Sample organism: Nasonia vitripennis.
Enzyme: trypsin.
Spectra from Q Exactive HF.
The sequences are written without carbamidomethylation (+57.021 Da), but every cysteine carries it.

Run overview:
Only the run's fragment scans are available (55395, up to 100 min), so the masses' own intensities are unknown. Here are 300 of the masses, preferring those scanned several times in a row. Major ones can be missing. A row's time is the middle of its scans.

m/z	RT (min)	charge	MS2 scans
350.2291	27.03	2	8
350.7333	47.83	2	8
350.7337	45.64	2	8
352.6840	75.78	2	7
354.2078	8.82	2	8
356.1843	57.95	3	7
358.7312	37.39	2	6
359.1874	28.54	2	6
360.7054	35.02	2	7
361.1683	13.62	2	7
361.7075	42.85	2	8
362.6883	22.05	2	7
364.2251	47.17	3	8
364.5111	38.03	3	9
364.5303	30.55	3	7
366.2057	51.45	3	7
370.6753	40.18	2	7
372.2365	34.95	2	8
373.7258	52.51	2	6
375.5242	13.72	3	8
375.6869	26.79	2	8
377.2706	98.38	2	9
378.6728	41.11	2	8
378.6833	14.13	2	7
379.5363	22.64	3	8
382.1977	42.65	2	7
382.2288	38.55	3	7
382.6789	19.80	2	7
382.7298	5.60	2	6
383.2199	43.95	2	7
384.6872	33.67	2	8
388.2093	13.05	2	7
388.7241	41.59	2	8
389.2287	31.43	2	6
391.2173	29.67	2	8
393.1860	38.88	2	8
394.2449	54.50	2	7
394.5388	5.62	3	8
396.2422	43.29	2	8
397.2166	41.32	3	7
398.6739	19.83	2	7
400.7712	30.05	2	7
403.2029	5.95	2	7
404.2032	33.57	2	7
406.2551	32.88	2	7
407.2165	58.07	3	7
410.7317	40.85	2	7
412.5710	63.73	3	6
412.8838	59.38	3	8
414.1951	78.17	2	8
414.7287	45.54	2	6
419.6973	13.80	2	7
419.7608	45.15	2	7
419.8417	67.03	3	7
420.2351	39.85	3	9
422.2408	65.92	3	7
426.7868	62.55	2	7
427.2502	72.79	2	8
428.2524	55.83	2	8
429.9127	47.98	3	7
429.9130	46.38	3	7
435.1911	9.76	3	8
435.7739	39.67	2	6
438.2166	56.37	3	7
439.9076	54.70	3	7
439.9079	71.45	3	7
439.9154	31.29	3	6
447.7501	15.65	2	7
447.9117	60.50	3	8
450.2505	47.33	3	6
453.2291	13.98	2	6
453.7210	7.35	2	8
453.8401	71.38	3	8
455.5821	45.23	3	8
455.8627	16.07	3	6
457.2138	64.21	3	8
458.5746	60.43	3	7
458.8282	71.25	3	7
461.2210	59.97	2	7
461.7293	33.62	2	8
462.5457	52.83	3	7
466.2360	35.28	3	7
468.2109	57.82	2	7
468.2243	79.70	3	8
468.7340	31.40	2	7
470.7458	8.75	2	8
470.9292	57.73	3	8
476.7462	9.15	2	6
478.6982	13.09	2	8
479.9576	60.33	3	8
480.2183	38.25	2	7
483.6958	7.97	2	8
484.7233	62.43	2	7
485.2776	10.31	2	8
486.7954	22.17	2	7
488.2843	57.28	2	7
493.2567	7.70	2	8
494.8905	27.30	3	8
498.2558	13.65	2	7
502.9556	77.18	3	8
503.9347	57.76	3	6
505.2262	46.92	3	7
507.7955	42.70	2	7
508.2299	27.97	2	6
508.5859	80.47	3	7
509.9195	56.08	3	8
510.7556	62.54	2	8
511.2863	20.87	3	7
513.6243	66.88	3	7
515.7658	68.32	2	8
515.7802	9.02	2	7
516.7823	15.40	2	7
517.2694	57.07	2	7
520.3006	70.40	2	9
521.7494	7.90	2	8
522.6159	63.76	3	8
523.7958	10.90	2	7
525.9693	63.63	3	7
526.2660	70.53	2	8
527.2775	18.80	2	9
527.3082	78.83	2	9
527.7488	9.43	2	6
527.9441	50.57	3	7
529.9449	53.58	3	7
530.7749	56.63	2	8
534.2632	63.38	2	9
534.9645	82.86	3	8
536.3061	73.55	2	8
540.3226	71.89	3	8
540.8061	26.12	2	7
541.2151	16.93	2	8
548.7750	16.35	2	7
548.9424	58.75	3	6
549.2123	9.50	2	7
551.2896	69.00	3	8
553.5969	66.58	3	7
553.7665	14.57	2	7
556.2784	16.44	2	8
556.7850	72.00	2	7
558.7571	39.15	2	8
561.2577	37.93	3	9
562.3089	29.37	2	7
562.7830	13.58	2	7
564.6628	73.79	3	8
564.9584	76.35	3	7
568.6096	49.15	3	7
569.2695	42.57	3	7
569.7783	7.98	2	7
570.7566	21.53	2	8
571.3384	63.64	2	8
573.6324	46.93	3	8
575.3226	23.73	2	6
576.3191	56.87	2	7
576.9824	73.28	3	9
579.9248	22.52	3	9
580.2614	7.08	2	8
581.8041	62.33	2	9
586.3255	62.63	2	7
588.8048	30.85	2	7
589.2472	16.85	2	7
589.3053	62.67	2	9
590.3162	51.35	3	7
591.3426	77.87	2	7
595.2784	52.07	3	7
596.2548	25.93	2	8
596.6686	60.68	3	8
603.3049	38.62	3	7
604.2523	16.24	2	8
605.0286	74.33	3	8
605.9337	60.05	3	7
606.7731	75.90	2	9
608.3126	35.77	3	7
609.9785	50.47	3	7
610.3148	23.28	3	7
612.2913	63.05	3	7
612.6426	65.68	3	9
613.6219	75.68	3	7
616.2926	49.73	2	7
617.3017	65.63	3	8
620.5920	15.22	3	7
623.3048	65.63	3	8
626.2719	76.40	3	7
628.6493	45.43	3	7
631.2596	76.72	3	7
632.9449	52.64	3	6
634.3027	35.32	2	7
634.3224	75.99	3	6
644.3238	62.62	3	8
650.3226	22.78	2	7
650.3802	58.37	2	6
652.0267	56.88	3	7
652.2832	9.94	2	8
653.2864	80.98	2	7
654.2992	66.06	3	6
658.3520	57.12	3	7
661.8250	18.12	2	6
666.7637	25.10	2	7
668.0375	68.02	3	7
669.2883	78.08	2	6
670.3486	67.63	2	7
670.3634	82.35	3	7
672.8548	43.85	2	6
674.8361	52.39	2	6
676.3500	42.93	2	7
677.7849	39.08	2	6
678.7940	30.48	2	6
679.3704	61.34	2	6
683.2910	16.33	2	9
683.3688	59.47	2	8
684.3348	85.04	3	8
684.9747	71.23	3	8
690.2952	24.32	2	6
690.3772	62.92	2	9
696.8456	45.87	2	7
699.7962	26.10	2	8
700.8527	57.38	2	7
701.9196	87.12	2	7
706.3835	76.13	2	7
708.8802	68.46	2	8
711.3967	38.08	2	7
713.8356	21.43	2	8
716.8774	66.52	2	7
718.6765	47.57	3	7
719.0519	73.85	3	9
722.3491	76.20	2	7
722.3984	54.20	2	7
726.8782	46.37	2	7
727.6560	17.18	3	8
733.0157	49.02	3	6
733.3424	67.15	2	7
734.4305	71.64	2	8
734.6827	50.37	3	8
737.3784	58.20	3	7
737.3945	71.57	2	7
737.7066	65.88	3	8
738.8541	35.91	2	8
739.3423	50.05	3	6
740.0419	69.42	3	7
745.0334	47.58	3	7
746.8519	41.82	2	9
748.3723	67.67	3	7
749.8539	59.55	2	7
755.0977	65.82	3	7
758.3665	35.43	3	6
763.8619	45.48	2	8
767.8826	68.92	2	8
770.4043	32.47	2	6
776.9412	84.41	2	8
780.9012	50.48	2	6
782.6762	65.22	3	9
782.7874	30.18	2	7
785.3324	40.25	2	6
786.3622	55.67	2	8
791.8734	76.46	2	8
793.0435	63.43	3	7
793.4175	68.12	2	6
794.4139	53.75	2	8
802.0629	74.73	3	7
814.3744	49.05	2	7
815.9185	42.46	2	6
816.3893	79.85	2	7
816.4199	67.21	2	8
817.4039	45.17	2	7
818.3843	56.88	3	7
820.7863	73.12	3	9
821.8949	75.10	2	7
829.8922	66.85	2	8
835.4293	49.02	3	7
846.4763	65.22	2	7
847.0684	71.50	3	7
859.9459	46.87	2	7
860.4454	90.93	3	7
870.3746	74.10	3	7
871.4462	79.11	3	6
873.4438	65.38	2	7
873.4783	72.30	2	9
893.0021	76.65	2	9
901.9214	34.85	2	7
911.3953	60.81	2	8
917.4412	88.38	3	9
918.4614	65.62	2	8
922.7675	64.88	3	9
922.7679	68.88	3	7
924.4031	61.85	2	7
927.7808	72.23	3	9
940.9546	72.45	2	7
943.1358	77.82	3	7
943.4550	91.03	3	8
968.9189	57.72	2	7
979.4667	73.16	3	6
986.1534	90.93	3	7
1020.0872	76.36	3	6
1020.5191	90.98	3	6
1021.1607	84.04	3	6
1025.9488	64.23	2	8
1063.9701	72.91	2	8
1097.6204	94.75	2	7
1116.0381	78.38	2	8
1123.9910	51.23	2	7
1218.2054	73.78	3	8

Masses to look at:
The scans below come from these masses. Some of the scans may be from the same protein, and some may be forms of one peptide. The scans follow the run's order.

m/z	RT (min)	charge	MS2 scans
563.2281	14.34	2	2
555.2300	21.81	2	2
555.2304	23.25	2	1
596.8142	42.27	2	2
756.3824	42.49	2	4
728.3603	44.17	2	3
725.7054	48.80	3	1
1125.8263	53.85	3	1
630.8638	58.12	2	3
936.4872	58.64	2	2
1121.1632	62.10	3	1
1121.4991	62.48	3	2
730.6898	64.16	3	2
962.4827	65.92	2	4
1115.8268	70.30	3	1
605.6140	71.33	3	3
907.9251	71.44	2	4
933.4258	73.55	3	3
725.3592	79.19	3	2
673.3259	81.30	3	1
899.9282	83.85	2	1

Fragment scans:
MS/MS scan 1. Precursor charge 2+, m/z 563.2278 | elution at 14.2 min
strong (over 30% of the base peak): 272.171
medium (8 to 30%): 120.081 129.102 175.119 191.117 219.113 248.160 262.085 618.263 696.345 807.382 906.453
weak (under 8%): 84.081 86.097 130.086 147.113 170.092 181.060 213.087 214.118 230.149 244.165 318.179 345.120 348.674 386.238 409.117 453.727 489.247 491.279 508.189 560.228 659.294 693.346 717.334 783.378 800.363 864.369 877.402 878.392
Interpreted peaks: y(1) +R = 175.12, y(2) +P = 272.17, y(5) +ACD = 618.26, y(6) +V = 717.33, y(7) +M(+15.99) = 864.37, b(2) +NM(+15.99) = 262.09, b(3) +M(+15.99) = 409.12, b(4) +V = 508.19, b(3)-CH4SO = 345.12
Peptide: NM(+15.99)M(+15.99)VACDPR [almost certain]
Source protein: Tubulin beta chain (100116454, A0A7M7G2J8)
Looks chimeric with: FAVNSDKDTK (2+, m/z 562.78): y(1) = 147.11, b(2) = 219.11, y(2) = 248.16, b(3) = 318.18, y(4) = 491.28, y(7) = 807.38, b(8) = 877.40, y(8) = 906.45

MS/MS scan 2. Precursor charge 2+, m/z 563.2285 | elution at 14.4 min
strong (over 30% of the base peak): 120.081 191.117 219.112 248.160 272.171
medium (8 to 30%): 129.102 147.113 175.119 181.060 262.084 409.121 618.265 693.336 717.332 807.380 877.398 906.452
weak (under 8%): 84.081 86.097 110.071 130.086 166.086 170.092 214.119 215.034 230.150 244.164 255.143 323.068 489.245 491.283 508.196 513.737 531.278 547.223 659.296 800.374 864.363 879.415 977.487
The same precursor as scan 1 and at about the same time. Shared peaks include that scan's b(2), b(3), y(1), y(2), y(5), y(6) and y(7).
Interpreted peaks: y(1) +R = 175.12, y(2) +P = 272.17, y(4) +CD = 547.22, y(5) +A = 618.27, y(6) +V = 717.33, y(7) +M(+15.99) = 864.36, b(2) +NM(+15.99) = 262.08, b(3) +M(+15.99) = 409.12, y(2)-NH3 = 255.14, y(7)-CH4SO = 800.37
Peptide: NM(+15.99)M(+15.99)VACDPR [almost certain]
Source protein: Tubulin beta chain (100116454, A0A7M7G2J8)
Looks chimeric with: FAVNSDKDTK (2+, m/z 562.78): y(1) = 147.11, b(2) = 219.11, y(2) = 248.16, y(4) = 491.28, y(6) = 693.34, y(7) = 807.38, b(8) = 877.40, y(8) = 906.45, y(9) = 977.49

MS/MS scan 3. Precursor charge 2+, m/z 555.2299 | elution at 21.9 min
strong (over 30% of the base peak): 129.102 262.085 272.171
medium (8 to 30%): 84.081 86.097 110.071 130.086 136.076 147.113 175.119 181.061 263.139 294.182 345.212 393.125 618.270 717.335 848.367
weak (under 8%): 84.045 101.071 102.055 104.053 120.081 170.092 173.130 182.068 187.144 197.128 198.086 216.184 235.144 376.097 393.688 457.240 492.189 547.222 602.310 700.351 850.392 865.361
Relative to scan 1, this peptide measures about 16.00 Da lighter. The peaks in common include that scan's b(2), y(1), y(2), y(5) and y(6). Shifted by that mass: scan 1's b(3) to 393.13, b(4) to 492.19, y(7) to 848.37.
Interpreted peaks: y(1) +R = 175.12, y(2) +P = 272.17, y(4) +CD = 547.22, y(5) +A = 618.27, y(6) +V = 717.34, y(7) +M = 848.37, b(2) +NM(+15.99) = 262.09, b(3) +M = 393.13, b(4) +V = 492.19, b(2)-CH4SO = 198.09, b(3)-NH3 = 376.10, imm M = 104.05
Peptide: NM(+15.99)MVACDPR [almost certain]
Source protein: Tubulin beta chain (100116454, A0A7M7G2J8)

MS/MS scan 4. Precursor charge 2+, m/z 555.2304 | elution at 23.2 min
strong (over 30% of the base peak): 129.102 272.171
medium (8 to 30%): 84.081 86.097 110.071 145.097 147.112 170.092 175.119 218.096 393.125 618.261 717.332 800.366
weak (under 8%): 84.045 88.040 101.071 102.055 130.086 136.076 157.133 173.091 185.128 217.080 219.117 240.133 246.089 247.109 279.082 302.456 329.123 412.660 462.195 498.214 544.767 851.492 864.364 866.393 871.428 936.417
The same precursor as scan 3. A modification may sit on another residue here, which would move the fragments between the two sites. The peaks in common include scan 3's b(3), y(1), y(2), y(5) and y(6).
Interpreted peaks: y(1) +R = 175.12, y(2) +P = 272.17, y(5) +ACD = 618.26, y(6) +V = 717.33, y(7) +M(+15.99) = 864.36, y(8)²⁺ +M = 498.21, b(2) +NM = 246.09, b(3) +M(+15.99) = 393.13, y(7)-CH4SO = 800.37, a(2) = 218.10, internal-M(+15.99)V-CO = 219.12, internal-M(+15.99)V = 247.11, internal-MM(+15.99) = 279.08, imm D = 88.04
Peptide: NMM(+15.99)VACDPR [almost certain]
Source protein: Tubulin beta chain (100116454, A0A7M7G2J8)

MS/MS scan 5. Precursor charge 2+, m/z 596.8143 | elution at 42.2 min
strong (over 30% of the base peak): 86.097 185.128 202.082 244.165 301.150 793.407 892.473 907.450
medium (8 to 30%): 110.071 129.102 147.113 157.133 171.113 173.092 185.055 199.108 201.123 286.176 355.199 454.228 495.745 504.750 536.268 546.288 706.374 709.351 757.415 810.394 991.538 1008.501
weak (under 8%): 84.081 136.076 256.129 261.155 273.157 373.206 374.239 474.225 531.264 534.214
Interpreted peaks: y(1) +K = 147.11, y(2) +N = 261.16, y(3) +L = 374.24, y(5) +GD = 546.29, y(6) +Y = 709.35, y(7) +T = 810.39, y(8) +P = 907.45, y(8)²⁺ = 454.23, y(9) +T = 1008.50, y(9)²⁺ = 504.75, b(2) +LA = 185.13, b(3) +T = 286.18, y(1)-H2O = 129.10, y(9)-H2O²⁺ = 495.75, y(10)-H2O²⁺ = 531.26, a(2) = 157.13, internal-TP-CO = 171.11, internal-AT = 173.09, internal-TP = 199.11, imm K-NH3 = 84.08, imm L/I = 86.10, imm Y = 136.08
Peptide: LATPTYGDLNK [almost certain]
Source protein: Tubulin beta chain (100116454, A0A7M7G2J8)

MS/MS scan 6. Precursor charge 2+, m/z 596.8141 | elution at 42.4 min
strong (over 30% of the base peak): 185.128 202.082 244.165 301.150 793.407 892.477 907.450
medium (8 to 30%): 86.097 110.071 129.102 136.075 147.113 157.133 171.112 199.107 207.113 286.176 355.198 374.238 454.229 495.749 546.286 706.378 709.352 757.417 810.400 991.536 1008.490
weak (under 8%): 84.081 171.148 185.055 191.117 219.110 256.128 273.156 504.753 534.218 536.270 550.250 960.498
The same precursor as scan 5 and at about the same time. The peaks in common include scan 5's y(3), y(5), y(6), y(7), y(8), y(8)²⁺, y(9) and y(9)²⁺.
Interpreted peaks: y(1) +K = 147.11, y(3) +LN = 374.24, y(5) +GD = 546.29, y(6) +Y = 709.35, y(7) +T = 810.40, y(8) +P = 907.45, y(8)²⁺ = 454.23, y(9) +T = 1008.49, y(9)²⁺ = 504.75, b(2) +LA = 185.13, b(3) +T = 286.18, y(1)-H2O = 129.10, y(9)-H2O²⁺ = 495.75, a(2) = 157.13, internal-PTYGD = 534.22, imm K-NH3 = 84.08, imm L/I = 86.10, imm Y = 136.08
Peptide: LATPTYGDLNK [almost certain]
Source protein: Tubulin beta chain (100116454, A0A7M7G2J8)

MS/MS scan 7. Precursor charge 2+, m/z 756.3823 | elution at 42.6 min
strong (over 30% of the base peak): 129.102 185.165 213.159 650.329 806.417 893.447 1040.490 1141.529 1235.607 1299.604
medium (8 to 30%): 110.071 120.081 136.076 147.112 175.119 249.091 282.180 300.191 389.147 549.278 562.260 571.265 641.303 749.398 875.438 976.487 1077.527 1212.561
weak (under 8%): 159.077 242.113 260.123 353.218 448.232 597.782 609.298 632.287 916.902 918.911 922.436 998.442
Interpreted peaks: y(1) +R = 175.12, y(3) +CL = 448.23, y(4) +T = 549.28, y(5) +T = 650.33, y(6) +V = 749.40, y(7) +G = 806.42, y(8) +S = 893.45, y(9) +M(+15.99) = 1040.49, y(10) +T = 1141.53, y(10)²⁺ = 571.27, y(11) +A = 1212.56, y(12) +S = 1299.60, b(2) +LV = 213.16, b(3) +S = 300.19, y(8)-H2O = 875.44, y(9)-CH4SO = 976.49, y(10)-CH4SO = 1077.53, y(10)-H2O²⁺ = 562.26, y(11)-H2O²⁺ = 597.78, y(12)-CH4SO = 1235.61, y(12)-H2O²⁺ = 641.30, b(3)-H2O = 282.18, b(4)-H2O = 353.22, a(2) = 185.17, internal-SA = 159.08, internal-SAT-H2O = 242.11, internal-TM(+15.99) = 249.09, internal-SAT = 260.12
Peptide: LVSATM(+15.99)SGVTTCLR [almost certain]
Source protein: Tubulin beta chain (100116454, A0A7M7G2J8)

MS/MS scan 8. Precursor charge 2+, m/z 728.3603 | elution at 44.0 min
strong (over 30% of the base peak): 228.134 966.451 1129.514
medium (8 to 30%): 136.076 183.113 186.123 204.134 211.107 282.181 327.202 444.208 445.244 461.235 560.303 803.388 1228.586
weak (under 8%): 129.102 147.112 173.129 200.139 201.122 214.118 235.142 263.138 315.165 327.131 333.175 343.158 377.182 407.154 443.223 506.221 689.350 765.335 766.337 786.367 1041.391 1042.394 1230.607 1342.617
Interpreted peaks: y(1) +K = 147.11, y(2) +G = 204.13, y(3) +E = 333.18, y(4) +Q = 461.24, y(5) +V = 560.30, y(6) +E = 689.35, y(7) +N = 803.39, y(8) +Y = 966.45, y(9) +Y = 1129.51, y(10) +V = 1228.59, y(11) +N = 1342.62, b(2) +IN = 228.13, b(3) +V = 327.20, y(1)-H2O = 129.10, y(2)-H2O = 186.12, y(3)-H2O = 315.17, y(4)-H2O = 443.22, y(4)-NH3 = 444.21, y(7)-NH3 = 786.37, b(2)-NH3 = 211.11, a(2) = 200.14, internal-NV = 214.12, internal-VY-CO = 235.14, internal-VY = 263.14, internal-YY = 327.13, internal-NEV = 343.16, internal-NVY = 377.18, internal-YNE = 407.15, internal-YNEV = 506.22, imm Y = 136.08
Peptide: INVYYNEVQEGK [almost certain]
Source protein: Tubulin beta chain (100116454, A0A7M7G2J8)

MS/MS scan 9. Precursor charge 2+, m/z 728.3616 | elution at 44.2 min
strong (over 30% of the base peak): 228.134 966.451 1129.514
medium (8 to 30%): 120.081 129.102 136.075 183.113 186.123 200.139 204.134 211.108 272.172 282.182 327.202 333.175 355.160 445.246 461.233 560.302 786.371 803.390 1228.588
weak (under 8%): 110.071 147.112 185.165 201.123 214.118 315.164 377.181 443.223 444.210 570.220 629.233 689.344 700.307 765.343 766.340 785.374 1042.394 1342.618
The same precursor as scan 8 and at about the same time. Recurring here: scan 8's y(4), y(5), y(6), y(7), y(8), y(9), y(10) and y(11).
Interpreted peaks: y(1) +K = 147.11, y(2) +G = 204.13, y(3) +E = 333.18, y(4) +Q = 461.23, y(5) +V = 560.30, y(6) +E = 689.34, y(7) +N = 803.39, y(8) +Y = 966.45, y(9) +Y = 1129.51, y(10) +V = 1228.59, y(11) +N = 1342.62, b(2) +IN = 228.13, b(3) +V = 327.20, y(1)-H2O = 129.10, y(2)-H2O = 186.12, y(3)-H2O = 315.16, y(4)-H2O = 443.22, y(4)-NH3 = 444.21, y(7)-H2O = 785.37, b(2)-NH3 = 211.11, a(2) = 200.14, internal-NV = 214.12, internal-NVY = 377.18, internal-YYNE = 570.22, imm Y = 136.08
Peptide: INVYYNEVQEGK [almost certain]
Source protein: Tubulin beta chain (100116454, A0A7M7G2J8)

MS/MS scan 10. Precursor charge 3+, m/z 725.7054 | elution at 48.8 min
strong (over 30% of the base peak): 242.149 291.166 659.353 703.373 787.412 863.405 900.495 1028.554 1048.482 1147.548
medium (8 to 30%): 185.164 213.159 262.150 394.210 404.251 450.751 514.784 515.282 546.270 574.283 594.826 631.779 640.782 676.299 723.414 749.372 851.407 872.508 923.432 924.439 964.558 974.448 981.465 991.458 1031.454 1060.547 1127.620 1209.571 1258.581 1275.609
Interpreted peaks: y(3) +GSK = 291.17, y(4) +I = 404.25, y(7) +GNQ = 703.37, y(8) +C = 863.41, y(9) +Q = 991.46, y(10) +G = 1048.48, y(11) +V = 1147.55, y(11)²⁺ = 574.28, y(12) +Q = 1275.61, b(4) = 546.27, b(5) +I = 659.35, b(6) +Q = 787.41, b(6)²⁺ = 394.21, b(7) +I = 900.50, b(7)²⁺ = 450.75, b(8) +Q = 1028.55, b(8)²⁺ = 514.78, b(9) +V = 1127.62, y(5)-NH3 = 515.28, y(10)-NH3 = 1031.45, y(12)-NH3 = 1258.58, b(6)-CH4SO = 723.41, b(8)-CH4SO = 964.56, internal-IQ = 242.15
Peptide: M(+15.99)REIIQIQVGQCGNQIGSK [almost certain]
Source protein: Tubulin beta chain (100116454, A0A7M7G2J8)

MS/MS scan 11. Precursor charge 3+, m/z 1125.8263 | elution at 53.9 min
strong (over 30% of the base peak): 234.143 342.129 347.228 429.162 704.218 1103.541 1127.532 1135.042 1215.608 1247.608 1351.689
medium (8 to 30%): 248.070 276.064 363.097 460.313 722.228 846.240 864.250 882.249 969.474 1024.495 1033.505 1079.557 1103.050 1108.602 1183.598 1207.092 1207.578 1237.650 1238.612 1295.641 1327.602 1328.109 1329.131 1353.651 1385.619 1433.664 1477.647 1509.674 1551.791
Interpreted peaks: y(2) +SK = 234.14, y(3) +I = 347.23, y(4) +I = 460.31, y(11) = 1079.56, y(13) +GT = 1237.65, y(15) +GG = 1351.69, y(17) +SL = 1551.79, y(23)²⁺ = 1135.04, y(25)²⁺ +PQ = 1247.61, y(26)²⁺ +C = 1327.60, b(6) = 722.23, b(7) +C = 882.25, y(21)-NH3²⁺ = 1024.50, y(23)-CH4SO²⁺ = 1103.05, y(25)-CH4SO²⁺ = 1215.61, y(25)-H2O²⁺ = 1238.61, b(3)-H2O = 342.13, b(4)-H2O = 429.16, b(6)-H2O = 704.22, b(7)-H2O = 864.25, internal-SC = 248.07, internal-CD = 276.06, internal-SCD = 363.10, y(26)²⁺ isotope = 1328.11
Peptide: ETESCDCPQGFQM(+15.99)THSLGGGTGSGM(+15.99)GTLIISK [highly likely]
Source protein: Tubulin beta chain (100116454, A0A7M7G2J8)

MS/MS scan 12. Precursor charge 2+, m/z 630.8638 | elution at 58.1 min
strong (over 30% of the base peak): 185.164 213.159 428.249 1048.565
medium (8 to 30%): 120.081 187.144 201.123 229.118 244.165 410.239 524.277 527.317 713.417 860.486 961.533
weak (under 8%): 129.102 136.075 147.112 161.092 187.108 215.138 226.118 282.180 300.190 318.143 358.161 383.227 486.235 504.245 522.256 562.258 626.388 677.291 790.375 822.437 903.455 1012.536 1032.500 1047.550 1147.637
Interpreted peaks: y(1) +K = 147.11, y(2) +P = 244.17, y(4) +PS = 428.25, y(5) +V = 527.32, y(6) +V = 626.39, y(7) +S = 713.42, y(8) +F = 860.49, y(9) +T = 961.53, y(10) +S = 1048.57, y(11) +V = 1147.64, b(2) +IV = 213.16, b(3) +S = 300.19, y(1)-H2O = 129.10, y(4)-H2O = 410.24, b(3)-H2O = 282.18, b(4)-H2O = 383.23, a(2) = 185.16, internal-VS = 187.11, imm F = 120.08
Peptide: IVSTFSVVPSPK [almost certain]
Source protein: Tubulin beta chain (100116454, A0A7M7G2J8)

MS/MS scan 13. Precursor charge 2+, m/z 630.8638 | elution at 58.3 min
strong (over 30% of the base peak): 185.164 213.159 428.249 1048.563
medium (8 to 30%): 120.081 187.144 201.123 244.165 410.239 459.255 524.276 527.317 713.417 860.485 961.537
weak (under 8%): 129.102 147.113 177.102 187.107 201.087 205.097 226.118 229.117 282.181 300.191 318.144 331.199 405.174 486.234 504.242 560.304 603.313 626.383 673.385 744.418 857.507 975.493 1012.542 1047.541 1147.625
Same precursor as scan 12 and at about the same time. Shared peaks include scan 12's y(4), y(5), y(6), y(7), y(8), y(9), y(10) and y(11).
Interpreted peaks: y(1) +K = 147.11, y(2) +P = 244.17, y(3) +S = 331.20, y(4) +P = 428.25, y(5) +V = 527.32, y(6) +V = 626.38, y(7) +S = 713.42, y(8) +F = 860.49, y(9) +T = 961.54, y(10) +S = 1048.56, y(11) +V = 1147.63, b(2) +IV = 213.16, b(3) +S = 300.19, y(1)-H2O = 129.10, y(4)-H2O = 410.24, b(3)-H2O = 282.18, a(2) = 185.16, internal-VS = 187.11, imm F = 120.08
Peptide: IVSTFSVVPSPK [almost certain]
Source protein: Tubulin beta chain (100116454, A0A7M7G2J8)
Looks chimeric with: GFAELAITPQSK (2+, m/z 631.34): b(2) = 205.10, b(4) = 405.17, y(4) = 459.26, y(5) = 560.30, y(6) = 673.39, y(7) = 744.42, y(8) = 857.51

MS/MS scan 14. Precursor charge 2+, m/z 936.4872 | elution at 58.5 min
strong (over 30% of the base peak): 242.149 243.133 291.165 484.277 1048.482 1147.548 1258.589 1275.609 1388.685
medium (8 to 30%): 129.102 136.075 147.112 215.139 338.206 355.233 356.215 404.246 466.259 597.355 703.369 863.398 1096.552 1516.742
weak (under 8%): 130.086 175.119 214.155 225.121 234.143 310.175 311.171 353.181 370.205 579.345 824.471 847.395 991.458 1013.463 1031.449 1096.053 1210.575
Relative to scan 10, the neutral mass is about 303.13 Da lighter. The peaks in common include scan 10's y(3), y(4), y(7), y(8), y(9), y(10), y(11) and y(12). Moved by the same mass: that scan's b(4) to 243.13 (b(2) here), b(5) to 356.22 (b(3) here), b(6) to 484.28 (b(4) here), b(7) to 597.36 (b(5) here).
Interpreted peaks: y(1) +K = 147.11, y(2) +S = 234.14, y(3) +G = 291.17, y(4) +I = 404.25, y(7) +GNQ = 703.37, y(8) +C = 863.40, y(9) +Q = 991.46, y(10) +G = 1048.48, y(11) +V = 1147.55, y(12) +Q = 1275.61, y(13) +I = 1388.69, y(14) +Q = 1516.74, b(2) +EI = 243.13, b(3) +I = 356.22, b(4) +Q = 484.28, b(5) +I = 597.36, y(1)-H2O = 129.10, y(1)-NH3 = 130.09, y(10)-NH3 = 1031.45, y(12)-NH3 = 1258.59, b(2)-H2O = 225.12, b(3)-H2O = 338.21, b(4)-H2O = 466.26, b(5)-H2O = 579.35, a(2) = 215.14, internal-IQ-CO = 214.16, internal-IQ = 242.15, internal-IIQ = 355.23, internal-QIQ = 370.21
Peptide: EIIQIQVGQCGNQIGSK [almost certain]
Source protein: Tubulin beta chain (100116454, A0A7M7G2J8)

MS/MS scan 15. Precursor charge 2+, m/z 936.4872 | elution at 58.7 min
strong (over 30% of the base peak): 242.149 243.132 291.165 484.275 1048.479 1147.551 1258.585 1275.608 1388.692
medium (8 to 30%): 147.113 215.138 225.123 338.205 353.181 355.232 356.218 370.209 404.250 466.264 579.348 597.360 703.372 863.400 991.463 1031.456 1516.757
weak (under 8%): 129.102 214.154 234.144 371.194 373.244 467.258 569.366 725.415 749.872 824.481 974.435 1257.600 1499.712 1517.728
Same precursor as scan 14 and at about the same time. Recurring here: scan 14's y(7), y(8), y(9), y(10), y(11), y(12), y(13) and y(14).
Interpreted peaks: y(1) +K = 147.11, y(2) +S = 234.14, y(3) +G = 291.17, y(4) +I = 404.25, y(7) +GNQ = 703.37, y(8) +C = 863.40, y(9) +Q = 991.46, y(10) +G = 1048.48, y(11) +V = 1147.55, y(12) +Q = 1275.61, y(13) +I = 1388.69, y(14) +Q = 1516.76, b(2) +EI = 243.13, b(3) +I = 356.22, b(4) +Q = 484.28, b(5) +I = 597.36, b(6) +Q = 725.42, b(7) +V = 824.48, y(1)-H2O = 129.10, y(9)-NH3 = 974.44, y(10)-NH3 = 1031.46, y(12)-H2O = 1257.60, y(12)-NH3 = 1258.59, y(14)-NH3 = 1499.71, y(14)-H2O²⁺ = 749.87, b(2)-H2O = 225.12, b(3)-H2O = 338.21, b(4)-H2O = 466.26, b(5)-H2O = 579.35, a(2) = 215.14, a(5) = 569.37, internal-IQ-CO = 214.15, internal-IQ = 242.15, internal-IIQ = 355.23, internal-QIQ = 370.21
Peptide: EIIQIQVGQCGNQIGSK [almost certain]
Source protein: Tubulin beta chain (100116454, A0A7M7G2J8)

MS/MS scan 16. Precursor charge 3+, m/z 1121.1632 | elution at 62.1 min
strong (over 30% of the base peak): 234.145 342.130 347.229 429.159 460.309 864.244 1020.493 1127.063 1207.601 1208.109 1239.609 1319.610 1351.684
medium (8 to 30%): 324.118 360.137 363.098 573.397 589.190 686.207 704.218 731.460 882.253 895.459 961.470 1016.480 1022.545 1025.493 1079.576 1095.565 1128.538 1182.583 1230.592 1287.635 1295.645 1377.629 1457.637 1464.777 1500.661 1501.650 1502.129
Interpreted peaks: y(2) +SK = 234.15, y(3) +I = 347.23, y(4) +I = 460.31, y(5) +L = 573.40, y(7) +GT = 731.46, y(10) +SGM(+15.99) = 1022.55, y(11) +G = 1079.58, y(15) = 1351.68, y(16) +L = 1464.78, y(19)²⁺ +THS = 895.46, y(23)²⁺ = 1127.06, y(25)²⁺ +PQ = 1239.61, y(26)²⁺ +C = 1319.61, y(29)²⁺ +SCD = 1500.66, b(3) +ETE = 360.14, b(7) = 882.25, y(21)-NH3²⁺ = 1016.48, y(24)-NH3²⁺ = 1182.58, y(25)-CH4SO²⁺ = 1207.60, y(25)-H2O²⁺ = 1230.59, b(3)-H2O = 342.13, b(4)-H2O = 429.16, b(5)-H2O = 589.19, b(6)-H2O = 704.22, b(7)-H2O = 864.24, internal-SCD = 363.10, y(25)-CH4SO²⁺ isotope = 1208.11
Peptide: ETESCDCPQGFQMTHSLGGGTGSGM(+15.99)GTLIISK picked at isotope +2 [highly likely]
Source protein: Tubulin beta chain (100116454, A0A7M7G2J8)

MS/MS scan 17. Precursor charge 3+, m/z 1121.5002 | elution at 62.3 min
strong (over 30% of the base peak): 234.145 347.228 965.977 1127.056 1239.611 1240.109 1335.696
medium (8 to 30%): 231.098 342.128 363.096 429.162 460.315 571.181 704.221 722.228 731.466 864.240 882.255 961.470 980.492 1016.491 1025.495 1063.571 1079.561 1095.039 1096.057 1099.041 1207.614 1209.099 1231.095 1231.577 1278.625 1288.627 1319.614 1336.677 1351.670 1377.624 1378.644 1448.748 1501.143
Interpreted peaks: y(2) +SK = 234.15, y(3) +I = 347.23, y(4) +I = 460.32, y(7) +GTL = 731.47, y(11) = 1063.57, y(15) = 1335.70, y(23)²⁺ = 1127.06, y(25)²⁺ +PQ = 1239.61, y(26)²⁺ +C = 1319.61, b(2) +ET = 231.10, b(6) = 722.23, b(7) +C = 882.26, y(21)-NH3²⁺ = 1016.49, y(25)-CH4SO²⁺ = 1207.61, y(25)-NH3²⁺ = 1231.10, b(3)-H2O = 342.13, b(4)-H2O = 429.16, b(6)-H2O = 704.22, b(7)-H2O = 864.24, internal-SCD = 363.10, y(25)²⁺ isotope = 1240.11
Peptide: ETESCDCPQGFQM(+15.99)THSLGGGTGSGMGTLIISK picked at isotope +3 [more likely than not]; else ETESCDCPQGFQMTHSLGGGTGSGM(+15.99)GTLIISK picked at isotope +3 [less likely]
Same sequence; the site is what is uncertain.
Source protein: Tubulin beta chain (100116454, A0A7M7G2J8)

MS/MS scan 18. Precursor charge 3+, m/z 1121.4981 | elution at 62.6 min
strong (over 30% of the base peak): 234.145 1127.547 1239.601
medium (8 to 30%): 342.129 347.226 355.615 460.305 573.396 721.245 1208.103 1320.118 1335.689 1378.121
Interpreted peaks: y(2) +SK = 234.15, y(3) +I = 347.23, y(4) +I = 460.31, y(5) +L = 573.40, y(15) = 1335.69, y(25)²⁺ = 1239.60, b(3)-H2O = 342.13
Peptide: ETESCDCPQGFQM(+15.99)THSLGGGTGSGMGTLIISK picked at isotope +3 [about even]
Source protein: Tubulin beta chain (100116454, A0A7M7G2J8), if the peptide is right

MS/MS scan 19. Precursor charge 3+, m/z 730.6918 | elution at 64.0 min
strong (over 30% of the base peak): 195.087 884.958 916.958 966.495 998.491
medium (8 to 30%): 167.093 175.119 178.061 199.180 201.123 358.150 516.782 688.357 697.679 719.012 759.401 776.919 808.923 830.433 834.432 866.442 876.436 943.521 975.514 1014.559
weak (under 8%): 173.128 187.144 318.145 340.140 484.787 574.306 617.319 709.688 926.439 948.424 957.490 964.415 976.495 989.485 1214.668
Interpreted peaks: y(1) +R = 175.12, y(8)²⁺ = 516.78, y(14)²⁺ = 808.92, y(15)²⁺ +D = 866.44, y(16)²⁺ +T = 916.96, y(17)²⁺ +Y = 998.49, b(2) +GH = 195.09, b(3) +Y = 358.15, y(8)-H2O = 1014.56, y(8)-CH4SO²⁺ = 484.79, y(14)-CH4SO²⁺ = 776.92, y(15)-CH4SO²⁺ = 834.43, y(16)-CH4SO²⁺ = 884.96, y(17)-CH4SO²⁺ = 966.50, y(17)-H2O²⁺ = 989.49, b(3)-H2O = 340.14, a(2) = 167.09
Peptide: GHYTDGAELVDNVM(+15.99)EVIRR [highly likely]
Source protein: Tubulin beta chain (100116454, A0A7M7G2J8)

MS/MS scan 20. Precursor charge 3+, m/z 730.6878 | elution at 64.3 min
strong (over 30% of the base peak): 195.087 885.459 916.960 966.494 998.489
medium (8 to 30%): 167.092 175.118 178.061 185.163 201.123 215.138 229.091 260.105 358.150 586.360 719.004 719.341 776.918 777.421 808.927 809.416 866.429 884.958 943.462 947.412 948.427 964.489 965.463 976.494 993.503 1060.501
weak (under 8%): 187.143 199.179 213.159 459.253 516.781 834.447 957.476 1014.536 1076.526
The same precursor as scan 19 and at about the same time. Shared peaks include scan 19's b(2), b(3), y(1), y(8)²⁺, y(14)²⁺, y(15)²⁺, y(16)²⁺ and y(17)²⁺.
Interpreted peaks: y(1) +R = 175.12, y(8)²⁺ = 516.78, y(14)²⁺ = 808.93, y(15)²⁺ +D = 866.43, y(16)²⁺ +T = 916.96, y(17)²⁺ +Y = 998.49, b(2) +GH = 195.09, b(3) +Y = 358.15, y(14)-CH4SO²⁺ = 776.92, y(16)-CH4SO²⁺ = 884.96, y(17)-CH4SO²⁺ = 966.49, a(2) = 167.09, y(14)-CH4SO²⁺ isotope = 777.42, y(16)-CH4SO²⁺ isotope = 885.46
Peptide: GHYTDGAELVDNVM(+15.99)EVIRR [highly likely]
Source protein: Tubulin beta chain (100116454, A0A7M7G2J8)

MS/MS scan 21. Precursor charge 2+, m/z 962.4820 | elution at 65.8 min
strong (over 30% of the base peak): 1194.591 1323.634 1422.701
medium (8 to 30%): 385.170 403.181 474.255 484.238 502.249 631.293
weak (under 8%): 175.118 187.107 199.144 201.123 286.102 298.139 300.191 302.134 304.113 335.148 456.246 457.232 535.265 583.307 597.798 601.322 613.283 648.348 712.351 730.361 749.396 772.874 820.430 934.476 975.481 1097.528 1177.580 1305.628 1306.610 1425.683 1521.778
Interpreted peaks: y(1) +R = 175.12, y(2) +C = 335.15, y(4) +SI = 535.27, y(5) +L = 648.35, y(6) +T = 749.40, y(7) +A = 820.43, y(8) +N = 934.48, y(10) +PY = 1194.59, y(10)²⁺ = 597.80, y(11) +E = 1323.63, y(12) +V = 1422.70, y(13) +V = 1521.78, b(2) +VS = 187.11, b(3) +D = 302.13, b(4) +T = 403.18, b(5) +V = 502.25, b(6) +V = 601.32, b(7) +E = 730.36, y(11)-H2O = 1305.63, y(11)-NH3 = 1306.61, b(4)-H2O = 385.17, b(5)-H2O = 484.24, b(6)-H2O = 583.31, b(7)-H2O = 712.35, a(5) = 474.26, internal-VV = 199.14, internal-TV = 201.12, internal-SDT-H2O = 286.10, internal-TVV = 300.19, internal-SDT = 304.11
Peptide: VSDTVVEPYNATLSICR [almost certain]
Source protein: Tubulin beta chain (100116454, A0A7M7G2J8)

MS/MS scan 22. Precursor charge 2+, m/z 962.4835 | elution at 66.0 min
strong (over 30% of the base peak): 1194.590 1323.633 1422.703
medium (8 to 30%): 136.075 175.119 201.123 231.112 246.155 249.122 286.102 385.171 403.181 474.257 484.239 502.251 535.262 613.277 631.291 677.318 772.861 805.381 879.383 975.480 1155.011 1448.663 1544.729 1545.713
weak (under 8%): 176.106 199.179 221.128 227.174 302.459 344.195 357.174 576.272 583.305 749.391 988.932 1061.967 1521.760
Same precursor as scan 21 and at about the same time. Recurring here: scan 21's b(5), y(1), y(4), y(6), y(10), y(11), y(12) and y(13).
Interpreted peaks: y(1) +R = 175.12, y(4) +SIC = 535.26, y(6) +TL = 749.39, y(10) = 1194.59, y(11) +E = 1323.63, y(12) +V = 1422.70, y(13) +V = 1521.76, b(4) = 403.18, b(5) +V = 502.25, b(4)-H2O = 385.17, b(5)-H2O = 484.24, b(6)-H2O = 583.31, a(5) = 474.26, internal-TV = 201.12, imm Y = 136.08
Peptide: VSDTVVEPYNATLSICR [highly likely]
Source protein: Tubulin beta chain (100116454, A0A7M7G2J8)

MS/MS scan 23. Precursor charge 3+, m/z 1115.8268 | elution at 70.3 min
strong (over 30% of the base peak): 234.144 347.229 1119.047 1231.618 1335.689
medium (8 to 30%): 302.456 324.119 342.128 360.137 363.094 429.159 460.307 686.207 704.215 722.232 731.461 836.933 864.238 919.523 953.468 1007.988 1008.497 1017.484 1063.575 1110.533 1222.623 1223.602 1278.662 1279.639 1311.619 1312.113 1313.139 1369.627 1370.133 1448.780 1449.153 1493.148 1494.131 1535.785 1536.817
Interpreted peaks: y(2) +SK = 234.14, y(3) +I = 347.23, y(4) +I = 460.31, y(7) +GTL = 731.46, y(9) +GM = 919.52, y(11) +GS = 1063.58, y(14) +GGT = 1278.66, y(15) +G = 1335.69, y(16) +L = 1448.78, y(17) +S = 1535.79, y(18)²⁺ +H = 836.93, y(23)²⁺ = 1119.05, y(25)²⁺ +PQ = 1231.62, y(26)²⁺ +C = 1311.62, y(28)²⁺ +CD = 1449.15, b(3) +ETE = 360.14, b(6) +SCD = 722.23, y(21)-H2O²⁺ = 1007.99, y(21)-NH3²⁺ = 1008.50, y(23)-NH3²⁺ = 1110.53, b(3)-H2O = 342.13, b(4)-H2O = 429.16, b(6)-H2O = 704.22, b(7)-H2O = 864.24, internal-SCD = 363.09, y(26)²⁺ isotope = 1312.11
Peptide: ETESCDCPQGFQMTHSLGGGTGSGMGTLIISK picked at isotope +2 [more likely than not]; else ETESCDCPQ(+0.98)GFQMTHSLGGGTGSGMGTLIISK picked at isotope +1 [less likely]
Either deamidation, or the instrument picked a heavier isotope.
Source protein: Tubulin beta chain (100116454, A0A7M7G2J8)

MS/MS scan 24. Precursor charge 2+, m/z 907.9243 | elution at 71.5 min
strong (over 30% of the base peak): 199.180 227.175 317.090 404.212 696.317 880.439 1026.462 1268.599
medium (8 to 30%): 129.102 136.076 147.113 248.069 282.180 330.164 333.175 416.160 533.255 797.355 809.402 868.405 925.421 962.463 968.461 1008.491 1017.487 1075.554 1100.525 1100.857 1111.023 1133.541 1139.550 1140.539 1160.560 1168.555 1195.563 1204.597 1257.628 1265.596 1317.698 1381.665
Interpreted peaks: y(6) = 797.36, y(7) +Q = 925.42, y(8) +T = 1026.46, y(9) +L = 1139.55, y(10) +E = 1268.60, y(11) +L = 1381.67, b(2) +SC = 248.07, y(8)-CH4SO = 962.46, y(9)-CH4SO = 1075.55, y(10)-CH4SO = 1204.60, b(3)-H2O = 317.09, b(4)-H2O = 416.16
Peptide: SCSVLELTQQM(+15.99)FEAR [almost certain]
Source protein: Tubulin beta chain (100116454, A0A7M7G2J8)

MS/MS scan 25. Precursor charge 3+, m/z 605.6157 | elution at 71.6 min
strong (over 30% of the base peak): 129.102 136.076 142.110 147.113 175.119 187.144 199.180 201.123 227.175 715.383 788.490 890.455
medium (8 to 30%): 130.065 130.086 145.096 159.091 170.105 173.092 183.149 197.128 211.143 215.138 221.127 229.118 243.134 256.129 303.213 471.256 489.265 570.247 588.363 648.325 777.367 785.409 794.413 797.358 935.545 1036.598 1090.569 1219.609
Interpreted peaks: y(1) +R = 175.12, y(6) = 797.36
Peptide: SCSVLELTQQM(+15.99)FEAR [about even]
Source protein: Tubulin beta chain (100116454, A0A7M7G2J8), if the peptide is right

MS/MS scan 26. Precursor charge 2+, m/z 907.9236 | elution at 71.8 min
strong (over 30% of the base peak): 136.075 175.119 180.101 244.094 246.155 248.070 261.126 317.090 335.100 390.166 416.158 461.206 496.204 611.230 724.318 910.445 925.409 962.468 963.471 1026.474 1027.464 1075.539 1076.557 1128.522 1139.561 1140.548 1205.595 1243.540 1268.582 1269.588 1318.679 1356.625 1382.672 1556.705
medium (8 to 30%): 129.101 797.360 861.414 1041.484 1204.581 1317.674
The same precursor as scan 24 and at about the same time. Recurring here: scan 24's b(2), y(6), y(7), y(8), y(9) and y(10).
Interpreted peaks: y(1) +R = 175.12, y(2) +A = 246.16, y(6) = 797.36, y(7) +Q = 925.41, y(8) +T = 1026.47, y(9) +L = 1139.56, y(10) +E = 1268.58, b(2) +SC = 248.07, b(3) +S = 335.10, y(7)-CH4SO = 861.41, y(8)-CH4SO = 962.47, y(11)-CH4SO = 1317.67, b(3)-H2O = 317.09, b(4)-H2O = 416.16, b(10)-H2O = 1128.52, y(8)-CH4SO isotope = 963.47
Peptide: SCSVLELTQQM(+15.99)FEAR [almost certain]
Source protein: Tubulin beta chain (100116454, A0A7M7G2J8)

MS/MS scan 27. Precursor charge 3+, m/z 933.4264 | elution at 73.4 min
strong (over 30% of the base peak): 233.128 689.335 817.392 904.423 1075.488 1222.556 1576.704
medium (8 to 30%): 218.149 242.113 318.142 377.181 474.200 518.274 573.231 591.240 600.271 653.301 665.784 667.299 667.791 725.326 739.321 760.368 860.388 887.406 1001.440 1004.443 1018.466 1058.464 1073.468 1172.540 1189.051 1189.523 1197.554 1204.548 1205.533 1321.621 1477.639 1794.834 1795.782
Interpreted peaks: y(2) +AK = 218.15, y(4) +NW = 518.27, y(6) +GN = 689.34, y(7) +A = 760.37, y(8) +G = 817.39, y(9) +S = 904.42, y(10) +N = 1018.47, y(11) +G = 1075.49, y(12) +F = 1222.56, y(13) +V = 1321.62, y(22)²⁺ = 1197.55, b(3) +SGP = 242.11, b(6) +YGE = 591.24, b(9) +IYH = 1004.44, b(12)²⁺ +PDN = 665.78, b(13) +F = 1477.64, b(13)²⁺ = 739.32, b(14) +V = 1576.70, y(9)-NH3 = 887.41, y(10)-NH3 = 1001.44, y(11)-NH3 = 1058.46, y(12)-H2O = 1204.55, y(12)-NH3 = 1205.53, b(6)-H2O = 573.23, internal-GPY = 318.14, internal-PDNF = 474.20
Peptide: SGPYGEIYHPDNFVFGNSGAGNNWAK [almost certain]
Source protein: Tubulin beta chain (100116454, A0A7M7G2J8)

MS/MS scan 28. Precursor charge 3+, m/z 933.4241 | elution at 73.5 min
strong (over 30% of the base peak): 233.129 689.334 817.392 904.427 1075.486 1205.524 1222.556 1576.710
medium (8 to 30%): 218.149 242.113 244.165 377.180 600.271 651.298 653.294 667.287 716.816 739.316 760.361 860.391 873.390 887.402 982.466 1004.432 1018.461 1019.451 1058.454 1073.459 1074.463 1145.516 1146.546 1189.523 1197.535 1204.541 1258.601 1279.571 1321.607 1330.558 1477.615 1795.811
Same precursor as scan 27 and at about the same time. Recurring here: scan 27's y(7), y(8), y(9), y(10), y(11), y(12), y(13) and y(22)²⁺.
Interpreted peaks: y(2) +AK = 218.15, y(6) = 689.33, y(7) +A = 760.36, y(8) +G = 817.39, y(9) +S = 904.43, y(10) +N = 1018.46, y(11) +G = 1075.49, y(12) +F = 1222.56, y(13) +V = 1321.61, y(22)²⁺ = 1197.54, b(3) +SGP = 242.11, b(9) = 1004.43, b(12) +PDN = 1330.56, b(13) +F = 1477.62, b(13)²⁺ = 739.32, b(14) +V = 1576.71, y(9)-NH3 = 887.40, y(11)-NH3 = 1058.45, y(12)-H2O = 1204.54, y(12)-NH3 = 1205.52, b(23)-NH3²⁺ = 1189.52
Peptide: SGPYGEIYHPDNFVFGNSGAGNNWAK [almost certain]
Source protein: Tubulin beta chain (100116454, A0A7M7G2J8)

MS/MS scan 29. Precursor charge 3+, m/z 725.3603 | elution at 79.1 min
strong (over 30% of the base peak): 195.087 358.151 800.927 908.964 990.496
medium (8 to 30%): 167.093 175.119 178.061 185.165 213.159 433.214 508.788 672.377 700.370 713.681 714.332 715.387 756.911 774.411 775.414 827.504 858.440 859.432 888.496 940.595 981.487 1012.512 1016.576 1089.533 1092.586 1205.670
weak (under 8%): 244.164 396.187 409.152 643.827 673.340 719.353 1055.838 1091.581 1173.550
Compared with scan 20, this peptide measures about 15.98 Da lighter. Shared peaks include scan 20's b(2), b(3) and y(1). Shifted by that mass, divided by the ion's charge: scan 20's y(8)²⁺ to 508.79, y(14)²⁺ to 800.93, y(15)²⁺ to 858.44, y(16)²⁺ to 908.96, y(17)²⁺ to 990.50.
Interpreted peaks: y(1) +R = 175.12, y(8) = 1016.58, y(8)²⁺ = 508.79, y(11)²⁺ +LVD = 672.38, y(14)²⁺ +GAE = 800.93, y(15)²⁺ +D = 858.44, y(16)²⁺ +T = 908.96, y(17)²⁺ +Y = 990.50, b(2) +GH = 195.09, b(3) +Y = 358.15, y(17)-H2O²⁺ = 981.49, a(2) = 167.09, precursor-H2O³⁺ = 719.35, internal-LV-CO = 185.17, internal-LV = 213.16
Peptide: GHYTDGAELVDNVMEVIRR [highly likely]
Source protein: Tubulin beta chain (100116454, A0A7M7G2J8)

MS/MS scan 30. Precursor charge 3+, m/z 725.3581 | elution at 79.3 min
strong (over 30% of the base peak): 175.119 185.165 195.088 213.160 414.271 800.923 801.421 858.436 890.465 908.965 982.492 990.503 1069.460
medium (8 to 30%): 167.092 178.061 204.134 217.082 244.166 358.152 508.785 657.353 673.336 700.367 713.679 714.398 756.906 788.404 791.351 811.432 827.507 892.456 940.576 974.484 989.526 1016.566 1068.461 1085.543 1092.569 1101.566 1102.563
Same precursor as scan 29 and at about the same time. Shared peaks include scan 29's b(3), y(1), y(8), y(8)²⁺, y(14)²⁺, y(15)²⁺, y(16)²⁺ and y(17)²⁺.
Interpreted peaks: y(1) +R = 175.12, y(8) = 1016.57, y(8)²⁺ = 508.79, y(14)²⁺ = 800.92, y(15)²⁺ +D = 858.44, y(16)²⁺ +T = 908.97, y(17)²⁺ +Y = 990.50, b(2) +GH = 195.09, b(3) +Y = 358.15, a(2) = 167.09, y(14)²⁺ isotope = 801.42
Peptide: GHYTDGAELVDNVMEVIRR [highly likely]
Source protein: Tubulin beta chain (100116454, A0A7M7G2J8)
Looks chimeric with: KSEPYDAYNLVDFDVPIGK (3+, m/z 724.03): y(2) = 204.13, y(4) = 414.27, b(7) = 791.35, y(8) = 890.47, y(9) = 989.53, b(9) = 1068.46

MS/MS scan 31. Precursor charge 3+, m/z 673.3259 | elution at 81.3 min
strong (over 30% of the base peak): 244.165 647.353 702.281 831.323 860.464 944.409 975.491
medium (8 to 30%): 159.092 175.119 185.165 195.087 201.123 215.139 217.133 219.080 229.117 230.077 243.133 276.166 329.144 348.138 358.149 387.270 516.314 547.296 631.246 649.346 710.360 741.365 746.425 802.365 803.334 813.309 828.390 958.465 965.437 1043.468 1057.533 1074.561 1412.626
Compared with scan 30, the neutral mass is about 156.10 Da lighter. Recurring here: scan 30's b(2), b(3) and y(1). Moved by the same mass: scan 30's y(8) to 860.46 (y(7) here).
Interpreted peaks: y(1) +R = 175.12, y(3) +VI = 387.27, y(4) +E = 516.31, y(5) +M = 647.35, y(6) +V = 746.43, y(7) +N = 860.46, y(8) +D = 975.49, y(9) +V = 1074.56, b(2) +GH = 195.09, b(3) +Y = 358.15, b(6) +TDG = 631.25, b(7) +A = 702.28, b(8) +E = 831.32, b(9) +L = 944.41, b(10) +V = 1043.47, y(8)-NH3 = 958.47, y(9)-NH3 = 1057.53, b(8)-H2O = 813.31, a(8) = 803.33, internal-EV-CO = 201.12, internal-EL-CO = 215.14, internal-EV = 229.12, internal-DN = 230.08, internal-EL = 243.13, internal-VDN = 329.14
Peptide: GHYTDGAELVDNVMEVIR [almost certain]
Source protein: Tubulin beta chain (100116454, A0A7M7G2J8)

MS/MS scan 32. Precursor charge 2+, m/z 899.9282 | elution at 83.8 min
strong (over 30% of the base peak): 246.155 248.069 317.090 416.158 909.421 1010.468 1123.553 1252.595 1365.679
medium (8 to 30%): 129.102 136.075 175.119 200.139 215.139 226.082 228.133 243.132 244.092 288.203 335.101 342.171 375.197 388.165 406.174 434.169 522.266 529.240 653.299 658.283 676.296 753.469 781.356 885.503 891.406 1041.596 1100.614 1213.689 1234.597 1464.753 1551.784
Against scan 26, this peptide measures about 15.99 Da lighter. Recurring here: that scan's b(2), b(3), y(1) and y(2). Shifted by that mass: that scan's y(6) to 781.36, y(7) to 909.42, y(8) to 1010.47, y(9) to 1123.55, y(10) to 1252.60.
Interpreted peaks: y(1) +R = 175.12, y(2) +A = 246.16, y(3) +E = 375.20, y(4) +F = 522.27, y(5) +M = 653.30, y(6) +Q = 781.36, y(7) +Q = 909.42, y(8) +T = 1010.47, y(9) +L = 1123.55, y(10) +E = 1252.60, y(11) +L = 1365.68, y(12) +V = 1464.75, y(13) +S = 1551.78, b(2) +SC = 248.07, b(3) +S = 335.10, b(4) +V = 434.17, b(6) +LE = 676.30, b(3)-H2O = 317.09, b(4)-H2O = 416.16, b(5)-H2O = 529.24, b(6)-H2O = 658.28, a(4) = 406.17, precursor-NH3²⁺ = 891.41, internal-LT = 215.14, internal-LE = 243.13, internal-QQM = 388.17
Peptide: SCSVLELTQQMFEAR [almost certain]
Source protein: Tubulin beta chain (100116454, A0A7M7G2J8)

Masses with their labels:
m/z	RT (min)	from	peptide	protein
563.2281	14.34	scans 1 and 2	NM(+15.99)M(+15.99)VACDPR	Tubulin beta chain (A0A7M7G2J8)
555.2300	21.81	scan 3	NM(+15.99)MVACDPR	Tubulin beta chain (A0A7M7G2J8)
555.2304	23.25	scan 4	NMM(+15.99)VACDPR	Tubulin beta chain (A0A7M7G2J8)
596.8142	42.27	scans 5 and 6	LATPTYGDLNK	Tubulin beta chain (A0A7M7G2J8)
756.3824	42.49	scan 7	LVSATM(+15.99)SGVTTCLR	Tubulin beta chain (A0A7M7G2J8)
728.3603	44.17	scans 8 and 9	INVYYNEVQEGK	Tubulin beta chain (A0A7M7G2J8)
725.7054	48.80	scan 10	M(+15.99)REIIQIQVGQCGNQIGSK	Tubulin beta chain (A0A7M7G2J8)
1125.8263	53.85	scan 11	ETESCDCPQGFQM(+15.99)THSLGGGTGSGM(+15.99)GTLIISK	Tubulin beta chain (A0A7M7G2J8)
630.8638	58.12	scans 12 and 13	IVSTFSVVPSPK	Tubulin beta chain (A0A7M7G2J8)
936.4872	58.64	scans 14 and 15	EIIQIQVGQCGNQIGSK	Tubulin beta chain (A0A7M7G2J8)
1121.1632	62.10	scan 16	ETESCDCPQGFQMTHSLGGGTGSGM(+15.99)GTLIISK picked at isotope +2	Tubulin beta chain (A0A7M7G2J8)
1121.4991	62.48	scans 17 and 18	ETESCDCPQGFQM(+15.99)THSLGGGTGSGMGTLIISK picked at isotope +3 (site uncertain)	Tubulin beta chain (A0A7M7G2J8)
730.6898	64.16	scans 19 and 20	GHYTDGAELVDNVM(+15.99)EVIRR	Tubulin beta chain (A0A7M7G2J8)
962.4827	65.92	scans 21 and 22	VSDTVVEPYNATLSICR	Tubulin beta chain (A0A7M7G2J8)
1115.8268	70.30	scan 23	ETESCDCPQGFQMTHSLGGGTGSGMGTLIISK picked at isotope +2 (uncertain)	Tubulin beta chain (A0A7M7G2J8)
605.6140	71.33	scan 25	SCSVLELTQQM(+15.99)FEAR (uncertain)	Tubulin beta chain (A0A7M7G2J8), if the peptide is right
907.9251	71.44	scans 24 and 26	SCSVLELTQQM(+15.99)FEAR	Tubulin beta chain (A0A7M7G2J8)
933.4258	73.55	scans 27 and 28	SGPYGEIYHPDNFVFGNSGAGNNWAK	Tubulin beta chain (A0A7M7G2J8)
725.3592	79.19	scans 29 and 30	GHYTDGAELVDNVMEVIRR	Tubulin beta chain (A0A7M7G2J8)
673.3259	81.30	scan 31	GHYTDGAELVDNVMEVIR	Tubulin beta chain (A0A7M7G2J8)
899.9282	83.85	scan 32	SCSVLELTQQMFEAR	Tubulin beta chain (A0A7M7G2J8)

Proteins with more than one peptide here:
- Scans 1, 2, 3, 4, 5, 6, 7, 8, 9, 10, 11, 12, 13, 14, 15, 16, 17, 19, 20, 21, 22, 23, 24, 26, 27, 28, 29, 30, 31 and 32: 13 peptides of Tubulin beta chain (100116454, A0A7M7G2J8). These scans cover residues 1-19, 47-58, 78-154, 163-191, 217-241 and 283-306 of its 447 residues. Scans 18 and 25 may belong here too.